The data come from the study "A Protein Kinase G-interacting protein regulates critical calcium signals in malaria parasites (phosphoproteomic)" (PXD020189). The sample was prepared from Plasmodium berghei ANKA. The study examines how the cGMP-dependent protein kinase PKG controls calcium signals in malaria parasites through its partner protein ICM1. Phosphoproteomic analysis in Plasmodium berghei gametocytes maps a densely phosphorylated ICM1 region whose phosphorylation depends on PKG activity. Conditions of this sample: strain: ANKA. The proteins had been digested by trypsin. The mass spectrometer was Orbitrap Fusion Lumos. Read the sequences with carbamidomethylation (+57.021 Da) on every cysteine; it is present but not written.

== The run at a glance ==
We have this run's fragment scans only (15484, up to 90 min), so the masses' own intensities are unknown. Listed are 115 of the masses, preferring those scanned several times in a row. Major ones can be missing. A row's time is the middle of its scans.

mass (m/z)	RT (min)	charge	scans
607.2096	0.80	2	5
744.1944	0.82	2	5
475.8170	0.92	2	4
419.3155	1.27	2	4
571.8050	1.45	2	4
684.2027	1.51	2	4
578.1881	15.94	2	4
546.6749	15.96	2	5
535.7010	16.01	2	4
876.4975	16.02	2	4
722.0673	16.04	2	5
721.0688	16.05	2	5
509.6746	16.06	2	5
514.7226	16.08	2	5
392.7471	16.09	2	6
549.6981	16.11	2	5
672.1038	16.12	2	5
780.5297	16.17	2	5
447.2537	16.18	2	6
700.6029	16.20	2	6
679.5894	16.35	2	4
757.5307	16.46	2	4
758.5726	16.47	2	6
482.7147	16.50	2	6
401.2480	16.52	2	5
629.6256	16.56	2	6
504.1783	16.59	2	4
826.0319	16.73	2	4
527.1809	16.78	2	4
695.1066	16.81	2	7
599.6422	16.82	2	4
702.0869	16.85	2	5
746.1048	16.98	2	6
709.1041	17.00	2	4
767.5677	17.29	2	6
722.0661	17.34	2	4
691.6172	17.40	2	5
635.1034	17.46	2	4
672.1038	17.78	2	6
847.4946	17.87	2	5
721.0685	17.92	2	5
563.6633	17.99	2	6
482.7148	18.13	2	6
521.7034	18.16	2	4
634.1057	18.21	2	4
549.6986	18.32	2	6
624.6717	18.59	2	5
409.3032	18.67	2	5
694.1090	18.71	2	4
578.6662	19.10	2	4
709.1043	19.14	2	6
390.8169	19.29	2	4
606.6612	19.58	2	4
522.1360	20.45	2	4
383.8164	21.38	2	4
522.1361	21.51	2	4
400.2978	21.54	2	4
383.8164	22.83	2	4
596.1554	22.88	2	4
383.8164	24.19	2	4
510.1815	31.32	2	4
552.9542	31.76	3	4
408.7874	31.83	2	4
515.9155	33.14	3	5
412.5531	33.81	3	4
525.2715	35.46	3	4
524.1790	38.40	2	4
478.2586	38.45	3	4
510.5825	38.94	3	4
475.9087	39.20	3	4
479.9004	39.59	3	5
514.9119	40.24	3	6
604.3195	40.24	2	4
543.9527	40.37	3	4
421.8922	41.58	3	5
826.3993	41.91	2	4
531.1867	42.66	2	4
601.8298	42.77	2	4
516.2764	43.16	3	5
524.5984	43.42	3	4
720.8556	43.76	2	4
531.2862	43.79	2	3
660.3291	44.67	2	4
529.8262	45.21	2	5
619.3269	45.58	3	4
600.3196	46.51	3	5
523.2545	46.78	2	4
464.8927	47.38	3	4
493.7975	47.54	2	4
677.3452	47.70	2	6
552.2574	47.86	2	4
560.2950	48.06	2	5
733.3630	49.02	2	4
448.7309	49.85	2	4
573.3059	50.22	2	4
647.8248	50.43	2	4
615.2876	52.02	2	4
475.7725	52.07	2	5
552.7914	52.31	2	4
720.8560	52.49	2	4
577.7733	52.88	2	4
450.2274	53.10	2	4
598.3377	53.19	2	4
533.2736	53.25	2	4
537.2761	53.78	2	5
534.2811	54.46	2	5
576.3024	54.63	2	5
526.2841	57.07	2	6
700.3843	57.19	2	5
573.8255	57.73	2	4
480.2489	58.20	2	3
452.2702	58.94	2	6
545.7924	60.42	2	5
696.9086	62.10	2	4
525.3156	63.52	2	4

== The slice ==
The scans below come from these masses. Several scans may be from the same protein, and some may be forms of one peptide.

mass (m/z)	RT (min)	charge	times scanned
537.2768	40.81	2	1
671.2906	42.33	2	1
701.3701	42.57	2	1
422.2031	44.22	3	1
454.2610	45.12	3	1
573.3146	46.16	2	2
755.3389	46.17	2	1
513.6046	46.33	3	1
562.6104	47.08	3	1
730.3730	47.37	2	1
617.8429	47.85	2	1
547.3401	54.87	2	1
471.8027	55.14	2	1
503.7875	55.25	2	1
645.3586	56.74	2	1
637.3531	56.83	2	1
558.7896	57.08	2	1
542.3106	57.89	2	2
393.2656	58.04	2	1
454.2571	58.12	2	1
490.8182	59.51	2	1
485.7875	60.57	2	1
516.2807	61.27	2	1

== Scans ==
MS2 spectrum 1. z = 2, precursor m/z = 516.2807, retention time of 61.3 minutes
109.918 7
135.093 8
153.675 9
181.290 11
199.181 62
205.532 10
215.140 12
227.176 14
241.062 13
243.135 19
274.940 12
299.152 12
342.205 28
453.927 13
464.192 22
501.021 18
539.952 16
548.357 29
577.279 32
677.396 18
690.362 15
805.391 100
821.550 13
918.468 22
Fragment assignments:
mz,ion
464.192,y3 +ECR
577.279,y4 +L
690.362,y5 +I
805.391,y6 +D
918.468,y7 +L
227.176,b2 +LL
342.205,b3 +D
199.181,a2
215.140,internal LE-CO
243.135,internal LE
Potential peptides: {"LLDILECR": 0.99}
Protein: Uncharacterized protein (PBANKA_1235700, A0A509AR94)

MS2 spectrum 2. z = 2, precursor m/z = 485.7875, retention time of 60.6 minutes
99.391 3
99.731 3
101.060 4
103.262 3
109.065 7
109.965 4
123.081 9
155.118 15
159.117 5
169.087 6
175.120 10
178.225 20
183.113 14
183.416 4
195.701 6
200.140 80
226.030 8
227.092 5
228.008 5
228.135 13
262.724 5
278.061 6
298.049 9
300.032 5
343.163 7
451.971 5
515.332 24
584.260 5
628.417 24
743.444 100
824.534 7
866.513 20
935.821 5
Fragment assignments:
mz,ion
175.120,y1 +R
515.332,y4 +NLL
628.417,y5 +I
743.444,y6 +D
228.135,b2 +NI
343.163,b3 +D
200.140,a2
Potential peptides: {"NIDINLLR": 0.98}
Protein: Dynein heavy chain, putative (PBANKA_0615700, A0A509AM44)

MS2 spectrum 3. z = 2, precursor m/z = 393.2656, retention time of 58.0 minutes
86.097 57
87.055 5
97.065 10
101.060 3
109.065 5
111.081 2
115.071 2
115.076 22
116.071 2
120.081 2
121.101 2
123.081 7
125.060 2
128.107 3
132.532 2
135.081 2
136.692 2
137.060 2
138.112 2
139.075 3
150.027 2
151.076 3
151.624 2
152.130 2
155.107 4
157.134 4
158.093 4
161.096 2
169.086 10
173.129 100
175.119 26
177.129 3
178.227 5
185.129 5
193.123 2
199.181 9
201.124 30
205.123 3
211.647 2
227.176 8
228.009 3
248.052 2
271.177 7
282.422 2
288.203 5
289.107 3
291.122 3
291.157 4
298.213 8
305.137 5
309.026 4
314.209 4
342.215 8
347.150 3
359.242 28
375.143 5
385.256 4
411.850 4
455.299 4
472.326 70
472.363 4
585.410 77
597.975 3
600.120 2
Fragment assignments:
mz,ion
175.119,y1 +R
288.203,y2 +I
359.242,y3 +A
472.326,y4 +L
585.410,y5 +I
201.124,b2 +SL
314.209,b3 +I
158.093,y1-NH3
271.177,y2-NH3
342.215,y3-NH3
455.299,y4-NH3
173.129,a2
157.134,internal LA-CO
185.129,internal LA
199.181,internal LI-CO
227.176,internal LI
298.213,internal ILA
86.097,L/I immonium
Potential peptides: {"SLILAIR": 0.95}
Protein: Dynein heavy chain, putative (PBANKA_0615700, A0A509AM44)

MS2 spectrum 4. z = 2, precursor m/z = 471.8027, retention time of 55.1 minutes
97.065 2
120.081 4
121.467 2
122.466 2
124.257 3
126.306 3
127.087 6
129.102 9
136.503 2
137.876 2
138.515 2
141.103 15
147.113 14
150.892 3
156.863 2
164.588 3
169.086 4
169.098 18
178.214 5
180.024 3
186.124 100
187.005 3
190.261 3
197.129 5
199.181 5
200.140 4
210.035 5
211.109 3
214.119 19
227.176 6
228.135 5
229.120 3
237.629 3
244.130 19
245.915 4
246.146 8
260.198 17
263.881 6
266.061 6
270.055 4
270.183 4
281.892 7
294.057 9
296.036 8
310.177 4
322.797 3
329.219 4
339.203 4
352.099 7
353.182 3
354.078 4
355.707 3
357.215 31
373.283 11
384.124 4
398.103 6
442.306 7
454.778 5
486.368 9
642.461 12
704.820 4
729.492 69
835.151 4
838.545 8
Fragment assignments:
mz,ion
147.113,y1 +K
260.198,y2 +L
373.283,y3 +I
486.368,y4 +L
642.461,y6 +GV
729.492,y7 +S
214.119,b2 +NV
129.102,y1-H2O
186.124,a2
199.181,internal LI-CO
227.176,internal LI
244.130,internal VSG
270.183,internal GVL
357.215,internal SGVL
Potential peptides: {"NVSGVLILK": 0.90}
Protein: Dynein heavy chain, putative (PBANKA_0615700, A0A509AM44)

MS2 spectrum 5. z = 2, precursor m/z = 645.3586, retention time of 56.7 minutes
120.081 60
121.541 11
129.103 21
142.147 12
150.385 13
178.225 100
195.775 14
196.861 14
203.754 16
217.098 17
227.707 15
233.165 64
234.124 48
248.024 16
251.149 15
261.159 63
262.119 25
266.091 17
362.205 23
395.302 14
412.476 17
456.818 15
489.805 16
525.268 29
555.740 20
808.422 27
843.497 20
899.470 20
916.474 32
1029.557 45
Fragment assignments:
mz,ion
261.159,b2 +IF
916.474,b8
1029.557,b9 +L
129.103,y1-H2O
233.165,a2
120.081,F immonium
Potential peptides: {"IFLAENEVLNK": 0.90}
Protein: Mannose-6-phosphate isomerase, putative (PBANKA_1228400, A0A509ANG4)

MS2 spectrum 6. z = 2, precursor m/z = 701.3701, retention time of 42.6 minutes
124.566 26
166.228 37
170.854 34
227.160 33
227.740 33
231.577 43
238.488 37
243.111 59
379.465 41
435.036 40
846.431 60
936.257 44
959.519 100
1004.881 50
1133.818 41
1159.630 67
Fragment assignments:
mz,ion
846.431,y7
959.519,y8 +I
1159.630,y10 +SI
243.111,b2 +NQ
Potential peptides: {"NQSIIQTNNLEK": 0.90}
Protein: VAC14 domain-containing protein, putative (PBANKA_1440600, A0A509AT86)

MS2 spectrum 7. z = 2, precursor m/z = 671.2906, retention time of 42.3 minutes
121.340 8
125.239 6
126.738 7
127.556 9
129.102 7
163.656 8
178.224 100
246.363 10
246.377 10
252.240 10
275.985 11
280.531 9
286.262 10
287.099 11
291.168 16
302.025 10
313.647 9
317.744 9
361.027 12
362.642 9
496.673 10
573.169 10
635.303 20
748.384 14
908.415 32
Fragment assignments:
mz,ion
291.168,y3 +GSK
635.303,y6 +TQD
748.384,y7 +L
908.415,y8 +C
287.099,b3 +DGN
129.102,y1-H2O
Potential peptides: {"DGNFCLTQDGSK": 0.90}
Protein: LCCL domain-containing protein (PBANKA_1319500, A0A509AWE4)

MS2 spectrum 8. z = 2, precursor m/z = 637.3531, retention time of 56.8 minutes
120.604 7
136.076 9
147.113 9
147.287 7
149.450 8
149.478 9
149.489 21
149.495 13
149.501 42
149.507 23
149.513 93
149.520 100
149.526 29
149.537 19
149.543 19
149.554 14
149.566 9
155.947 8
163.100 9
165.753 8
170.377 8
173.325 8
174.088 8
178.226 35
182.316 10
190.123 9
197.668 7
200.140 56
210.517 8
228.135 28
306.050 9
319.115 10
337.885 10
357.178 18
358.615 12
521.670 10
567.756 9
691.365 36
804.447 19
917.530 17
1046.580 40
Fragment assignments:
mz,ion
147.113,y1 +K
691.365,y6
804.447,y7 +L
917.530,y8 +L
1046.580,y9 +E
228.135,b2 +NI
357.178,b3 +E
200.140,a2
Potential peptides: {"NIELLSNETLK": 0.99}
Protein: LCCL domain-containing protein (PBANKA_1319500, A0A509AWE4)

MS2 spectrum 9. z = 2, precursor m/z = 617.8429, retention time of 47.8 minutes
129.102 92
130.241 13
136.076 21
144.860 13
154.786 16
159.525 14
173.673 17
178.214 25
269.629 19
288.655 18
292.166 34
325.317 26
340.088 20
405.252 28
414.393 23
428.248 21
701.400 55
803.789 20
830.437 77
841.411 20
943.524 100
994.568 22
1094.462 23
Fragment assignments:
mz,ion
701.400,y6
830.437,y7 +E
943.524,y8 +L
292.166,b2 +YK
405.252,b3 +L
136.076,Y immonium
Potential peptides: {"YKLEGLINER": 0.90}
Protein: LCCL domain-containing protein (PBANKA_1319500, A0A509AWE4)

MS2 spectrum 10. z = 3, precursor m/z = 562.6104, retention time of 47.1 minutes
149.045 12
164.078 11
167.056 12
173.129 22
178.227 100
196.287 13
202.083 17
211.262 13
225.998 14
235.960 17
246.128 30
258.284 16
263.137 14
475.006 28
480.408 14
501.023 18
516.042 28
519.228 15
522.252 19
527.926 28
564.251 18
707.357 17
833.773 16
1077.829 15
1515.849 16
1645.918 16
Fragment assignments: none
Potential peptides: no confident match

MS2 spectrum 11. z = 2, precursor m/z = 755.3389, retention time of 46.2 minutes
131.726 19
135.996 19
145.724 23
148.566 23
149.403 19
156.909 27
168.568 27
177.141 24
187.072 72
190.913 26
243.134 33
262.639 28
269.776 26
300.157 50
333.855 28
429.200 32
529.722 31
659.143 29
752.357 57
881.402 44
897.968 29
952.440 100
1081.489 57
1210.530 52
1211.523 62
Fragment assignments:
mz,ion
752.357,y6
881.402,y7 +E
952.440,y8 +A
1081.489,y9 +E
1210.530,y10 +E
187.072,b2 +GE
300.157,b3 +L
429.200,b4 +E
243.134,internal EL
Potential peptides: {"GELEEAEENFNTK": 0.99}
Protein: LCCL domain-containing protein (PBANKA_1319500, A0A509AWE4)

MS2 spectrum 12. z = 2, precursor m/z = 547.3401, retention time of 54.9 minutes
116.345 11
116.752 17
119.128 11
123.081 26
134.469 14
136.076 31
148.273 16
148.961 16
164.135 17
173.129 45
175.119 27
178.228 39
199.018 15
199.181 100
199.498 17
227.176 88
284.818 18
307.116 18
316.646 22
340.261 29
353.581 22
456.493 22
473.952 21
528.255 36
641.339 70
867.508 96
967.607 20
Fragment assignments:
mz,ion
175.119,y1 +R
528.255,y4 +SEH
641.339,y5 +L
867.508,y7 +LI
227.176,b2 +LI
340.261,b3 +L
199.181,a2
Potential peptides: {"LILILSEHR": 0.99}
Protein: Dynein heavy chain, putative (PBANKA_0615700, A0A509AM44)

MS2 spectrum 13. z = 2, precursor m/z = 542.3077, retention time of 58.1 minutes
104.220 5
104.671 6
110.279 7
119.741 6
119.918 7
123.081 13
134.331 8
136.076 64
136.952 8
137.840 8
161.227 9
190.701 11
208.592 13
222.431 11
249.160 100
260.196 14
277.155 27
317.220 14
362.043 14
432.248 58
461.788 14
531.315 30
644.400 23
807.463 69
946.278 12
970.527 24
Fragment assignments: none
Potential peptides: no peptide assigned

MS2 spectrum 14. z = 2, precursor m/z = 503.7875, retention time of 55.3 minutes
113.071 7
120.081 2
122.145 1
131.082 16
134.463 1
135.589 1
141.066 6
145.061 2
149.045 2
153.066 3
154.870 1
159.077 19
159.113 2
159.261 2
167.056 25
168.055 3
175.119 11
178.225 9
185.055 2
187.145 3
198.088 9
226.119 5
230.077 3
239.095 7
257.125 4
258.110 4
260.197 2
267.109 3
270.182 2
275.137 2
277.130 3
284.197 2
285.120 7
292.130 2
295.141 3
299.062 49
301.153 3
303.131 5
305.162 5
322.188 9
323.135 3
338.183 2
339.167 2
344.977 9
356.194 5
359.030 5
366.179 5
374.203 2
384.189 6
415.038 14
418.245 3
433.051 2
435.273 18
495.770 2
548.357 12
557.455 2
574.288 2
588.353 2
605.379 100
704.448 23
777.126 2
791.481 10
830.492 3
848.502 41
Fragment assignments:
mz,ion
175.119,y1 +R
322.188,y2 +F
435.273,y3 +I
548.357,y4 +I
605.379,y5 +G
704.448,y6 +V
791.481,y7 +S
848.502,y8 +G
159.077,b2 +GT
303.131,b4 +GS
305.162,y2-NH3
418.245,y3-NH3
588.353,y5-NH3
830.492,y8-H2O
141.066,b2-H2O
198.088,b3-H2O
285.120,b4-H2O
384.189,b5-H2O
131.082,a2
275.137,a4
145.061,internal GS
270.182,internal VGI
284.197,internal GII
301.153,internal GSVG
120.081,F immonium
Potential peptides: {"GTGSVGIIFR": 0.99}
Protein: LCCL domain-containing protein (PBANKA_1319500, A0A509AWE4)

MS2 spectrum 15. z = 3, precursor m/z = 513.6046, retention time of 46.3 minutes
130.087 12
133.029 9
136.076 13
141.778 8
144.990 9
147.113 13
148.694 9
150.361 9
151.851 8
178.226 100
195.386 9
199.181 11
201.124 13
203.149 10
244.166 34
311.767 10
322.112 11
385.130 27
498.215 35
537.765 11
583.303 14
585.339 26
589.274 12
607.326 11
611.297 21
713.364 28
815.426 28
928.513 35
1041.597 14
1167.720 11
Fragment assignments:
mz,ion
147.113,y1 +K
244.166,y2 +P
585.339,y5 +NLN
815.426,y7 +TE
928.513,y8 +L
1041.597,y9 +I
713.364,y12 2+ +SCH
201.124,b2 +IS
498.215,b4 +CH
611.297,b5 +I
130.087,y1-NH3
583.303,a5
385.130,internal SCH
Potential peptides: {"ISCHILTENLNPK": 0.99}
Protein: Uncharacterized protein (PBANKA_1235700, A0A509AR94)

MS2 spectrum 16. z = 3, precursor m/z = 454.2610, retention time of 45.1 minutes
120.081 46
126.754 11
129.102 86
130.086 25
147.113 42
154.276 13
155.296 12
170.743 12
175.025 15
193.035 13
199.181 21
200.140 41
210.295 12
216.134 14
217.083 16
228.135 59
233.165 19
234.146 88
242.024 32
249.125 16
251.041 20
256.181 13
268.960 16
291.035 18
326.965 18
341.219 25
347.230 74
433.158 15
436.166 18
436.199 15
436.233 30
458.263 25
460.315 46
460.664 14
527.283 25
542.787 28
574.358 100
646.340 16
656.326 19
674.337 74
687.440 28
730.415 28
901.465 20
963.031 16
Fragment assignments:
mz,ion
147.113,y1 +K
234.146,y2 +S
347.230,y3 +I
460.315,y4 +I
574.358,y5 +N
687.440,y6 +I
458.263,b4
674.337,b6 +SE
901.465,b8 +IN
129.102,y1-H2O
130.086,y1-NH3
216.134,y2-H2O
527.283,b5-H2O
656.326,b6-H2O
646.340,a6
200.140,internal IN-CO
217.083,internal SE
228.135,internal IN
341.219,internal INI
433.158,internal SESE
Potential peptides: {"KISESEINIISK": 0.99}
Protein: VAC14 domain-containing protein, putative (PBANKA_1440600, A0A509AT86)

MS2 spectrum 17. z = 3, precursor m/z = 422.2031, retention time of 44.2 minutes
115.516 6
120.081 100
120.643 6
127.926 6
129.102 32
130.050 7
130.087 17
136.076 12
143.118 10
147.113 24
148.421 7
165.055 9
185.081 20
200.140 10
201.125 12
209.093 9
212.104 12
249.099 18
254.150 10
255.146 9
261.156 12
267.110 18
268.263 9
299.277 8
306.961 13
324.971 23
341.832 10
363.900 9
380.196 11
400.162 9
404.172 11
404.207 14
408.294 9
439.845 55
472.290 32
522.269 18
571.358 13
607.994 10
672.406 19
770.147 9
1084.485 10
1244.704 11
Fragment assignments:
mz,ion
147.113,y1 +K
261.156,y2 +N
522.269,y4 +FN
267.110,b2 +EH
380.196,b3 +I
129.102,y1-H2O
130.087,y1-NH3
249.099,b2-H2O
120.081,F immonium
Potential peptides: {"EHISEFFNNK": 0.90}
Protein: Uncharacterized protein (PBANKA_0902300, A0A509ALJ8)

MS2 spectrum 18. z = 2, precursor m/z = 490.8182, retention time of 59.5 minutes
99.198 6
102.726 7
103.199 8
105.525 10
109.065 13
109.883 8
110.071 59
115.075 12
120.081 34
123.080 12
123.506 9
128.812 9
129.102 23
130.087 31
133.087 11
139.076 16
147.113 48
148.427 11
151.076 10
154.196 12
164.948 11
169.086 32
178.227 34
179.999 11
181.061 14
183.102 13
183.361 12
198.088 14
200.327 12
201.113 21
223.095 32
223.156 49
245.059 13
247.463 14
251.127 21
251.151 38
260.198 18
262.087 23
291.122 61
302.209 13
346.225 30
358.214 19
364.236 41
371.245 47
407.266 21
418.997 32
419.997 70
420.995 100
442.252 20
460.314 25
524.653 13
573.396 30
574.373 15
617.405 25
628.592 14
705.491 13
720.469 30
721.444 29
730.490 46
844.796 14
Fragment assignments:
mz,ion
147.113,y1 +K
260.198,y2 +L
407.266,y3 +F
617.405,y5 +PI
730.490,y6 +I
251.151,b2 +HI
364.236,b3 +I
574.373,b5 +PI
721.444,b6 +F
129.102,y1-H2O
130.087,y1-NH3
346.225,b3-H2O
223.156,a2
358.214,internal PIF
110.071,H immonium
120.081,F immonium
Potential peptides: {"HIIPIFLK": 0.99}
Protein: VAC14 domain-containing protein, putative (PBANKA_1440600, A0A509AT86)

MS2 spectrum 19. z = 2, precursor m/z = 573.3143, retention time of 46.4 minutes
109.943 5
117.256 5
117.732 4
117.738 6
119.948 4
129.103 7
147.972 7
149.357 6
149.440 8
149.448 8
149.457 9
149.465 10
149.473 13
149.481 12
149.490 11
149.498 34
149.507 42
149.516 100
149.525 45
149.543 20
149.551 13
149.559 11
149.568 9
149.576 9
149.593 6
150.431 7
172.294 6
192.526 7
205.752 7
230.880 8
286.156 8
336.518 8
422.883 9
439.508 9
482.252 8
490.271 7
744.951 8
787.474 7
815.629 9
Fragment assignments: none
Potential peptides: unidentified

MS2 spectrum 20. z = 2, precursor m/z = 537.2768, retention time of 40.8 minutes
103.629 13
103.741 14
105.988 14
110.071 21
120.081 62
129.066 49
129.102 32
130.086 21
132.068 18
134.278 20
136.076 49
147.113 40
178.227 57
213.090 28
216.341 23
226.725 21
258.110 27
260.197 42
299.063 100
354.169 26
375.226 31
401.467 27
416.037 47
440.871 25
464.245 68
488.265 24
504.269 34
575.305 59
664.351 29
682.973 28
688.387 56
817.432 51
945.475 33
Fragment assignments:
mz,ion
147.113,y1 +K
260.197,y2 +I
375.226,y3 +D
504.269,y4 +E
575.305,y5 +A
688.387,y6 +I
817.432,y7 +E
129.066,b2 +GA
129.102,y1-H2O
130.086,y1-NH3
464.245,y8-H2O 2+
258.110,internal QE
Potential peptides: {"GAQEIAEDIK": 0.99}
Protein: VAC14 domain-containing protein, putative (PBANKA_1440600, A0A509AT86)

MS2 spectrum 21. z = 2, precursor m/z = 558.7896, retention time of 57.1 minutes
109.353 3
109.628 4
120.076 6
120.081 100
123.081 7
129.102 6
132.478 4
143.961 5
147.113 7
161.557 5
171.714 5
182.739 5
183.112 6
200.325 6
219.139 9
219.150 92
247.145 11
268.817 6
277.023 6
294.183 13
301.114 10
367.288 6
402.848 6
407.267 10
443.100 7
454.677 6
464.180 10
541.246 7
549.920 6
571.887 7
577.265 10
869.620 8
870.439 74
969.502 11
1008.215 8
Fragment assignments:
mz,ion
147.113,y1 +K
294.183,y2 +F
407.267,y3 +L
870.439,y7
969.502,y8 +V
247.145,b2 +FV
129.102,y1-H2O
219.150,a2
301.114,internal GNE
464.180,internal GNEY
120.081,F immonium
Potential peptides: {"FVGNEYLFK": 0.99}
Protein: LCCL domain-containing protein (PBANKA_1319500, A0A509AWE4)

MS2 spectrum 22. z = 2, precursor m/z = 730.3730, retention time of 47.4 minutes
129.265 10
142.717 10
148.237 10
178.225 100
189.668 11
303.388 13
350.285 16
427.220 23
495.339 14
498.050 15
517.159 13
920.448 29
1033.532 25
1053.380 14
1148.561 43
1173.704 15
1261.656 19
Fragment assignments:
mz,ion
920.448,y8
1033.532,y9 +L
1148.561,y10 +D
1261.656,y11 +I
427.220,b4
Potential peptides: {"TPIDLNSTESINR": 0.90}
Protein: DnaJ protein, putative (PBANKA_1201200, A0A509AMY9)

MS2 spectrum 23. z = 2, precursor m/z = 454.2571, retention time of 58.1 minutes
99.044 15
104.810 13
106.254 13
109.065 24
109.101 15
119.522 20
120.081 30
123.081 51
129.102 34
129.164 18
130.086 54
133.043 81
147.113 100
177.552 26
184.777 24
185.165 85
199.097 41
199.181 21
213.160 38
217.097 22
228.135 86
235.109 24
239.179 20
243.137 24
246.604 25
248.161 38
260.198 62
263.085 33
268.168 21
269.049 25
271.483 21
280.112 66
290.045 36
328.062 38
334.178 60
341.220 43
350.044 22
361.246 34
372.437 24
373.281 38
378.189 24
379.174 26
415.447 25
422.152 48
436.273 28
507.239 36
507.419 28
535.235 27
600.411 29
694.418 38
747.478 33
Fragment assignments:
mz,ion
147.113,y1 +K
260.198,y2 +L
373.281,y3 +I
600.411,y5 +NI
747.478,y6 +F
422.152,b3 +CFN
535.235,b4 +I
129.102,y1-H2O
130.086,y1-NH3
133.043,a1
280.112,a2
507.239,a4
341.220,internal NII
120.081,F immonium
Potential peptides: {"CFNIILK": 0.99}
Protein: Dynein heavy chain, putative (PBANKA_0615700, A0A509AM44)

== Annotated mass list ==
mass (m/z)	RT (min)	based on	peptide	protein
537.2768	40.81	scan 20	GAQEIAEDIK	VAC14 domain-containing protein, putative (A0A509AT86)
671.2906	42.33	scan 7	DGNFCLTQDGSK	LCCL domain-containing protein (A0A509AWE4)
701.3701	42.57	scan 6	NQSIIQTNNLEK	VAC14 domain-containing protein, putative (A0A509AT86)
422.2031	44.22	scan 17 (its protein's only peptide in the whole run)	EHISEFFNNK	Uncharacterized protein (A0A509ALJ8) (rests on one peptide)
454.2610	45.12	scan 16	KISESEINIISK	VAC14 domain-containing protein, putative (A0A509AT86)
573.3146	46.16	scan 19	unknown	-
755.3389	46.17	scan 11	GELEEAEENFNTK	LCCL domain-containing protein (A0A509AWE4)
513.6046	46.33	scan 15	ISCHILTENLNPK	Uncharacterized protein (A0A509AR94)
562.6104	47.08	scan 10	unknown	-
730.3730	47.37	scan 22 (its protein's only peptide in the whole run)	TPIDLNSTESINR	DnaJ protein, putative (A0A509AMY9) (rests on one peptide)
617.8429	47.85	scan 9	YKLEGLINER	LCCL domain-containing protein (A0A509AWE4)
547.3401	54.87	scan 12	LILILSEHR	Dynein heavy chain, putative (A0A509AM44)
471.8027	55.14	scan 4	NVSGVLILK	Dynein heavy chain, putative (A0A509AM44)
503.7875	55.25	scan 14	GTGSVGIIFR	LCCL domain-containing protein (A0A509AWE4)
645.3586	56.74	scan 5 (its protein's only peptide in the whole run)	IFLAENEVLNK	Mannose-6-phosphate isomerase, putative (A0A509ANG4) (rests on one peptide)
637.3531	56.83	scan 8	NIELLSNETLK	LCCL domain-containing protein (A0A509AWE4)
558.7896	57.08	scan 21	FVGNEYLFK	LCCL domain-containing protein (A0A509AWE4)
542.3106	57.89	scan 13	unknown	-
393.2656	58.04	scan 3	SLILAIR	Dynein heavy chain, putative (A0A509AM44)
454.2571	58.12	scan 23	CFNIILK	Dynein heavy chain, putative (A0A509AM44)
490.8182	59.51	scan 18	HIIPIFLK	VAC14 domain-containing protein, putative (A0A509AT86)
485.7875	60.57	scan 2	NIDINLLR	Dynein heavy chain, putative (A0A509AM44)
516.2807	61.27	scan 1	LLDILECR	Uncharacterized protein (A0A509AR94)

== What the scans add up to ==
- Scans 1 and 15: 2 peptides of Uncharacterized protein (PBANKA_1235700, A0A509AR94). These scans cover residues 50-62 and 1065-1072 of its 1515 residues.
- Scans 2, 3, 4, 12 and 23: 5 peptides of Dynein heavy chain, putative (PBANKA_0615700, A0A509AM44). These scans cover residues 4596-4604, 4853-4860, 4880-4886, 5104-5110 and 5241-5249 of its 5249 residues.
- Scans 6, 16, 18 and 20: 4 peptides of VAC14 domain-containing protein, putative (PBANKA_1440600, A0A509AT86). These scans cover residues 38-47, 80-91, 514-521 and 789-800 of its 1378 residues.
- Scans 7, 8, 9, 11, 14 and 21: 6 peptides of LCCL domain-containing protein (PBANKA_1319500, A0A509AWE4). These scans cover residues 276-287, 743-751, 933-943, 968-977, 1076-1085 and 1466-1478 of its 1636 residues.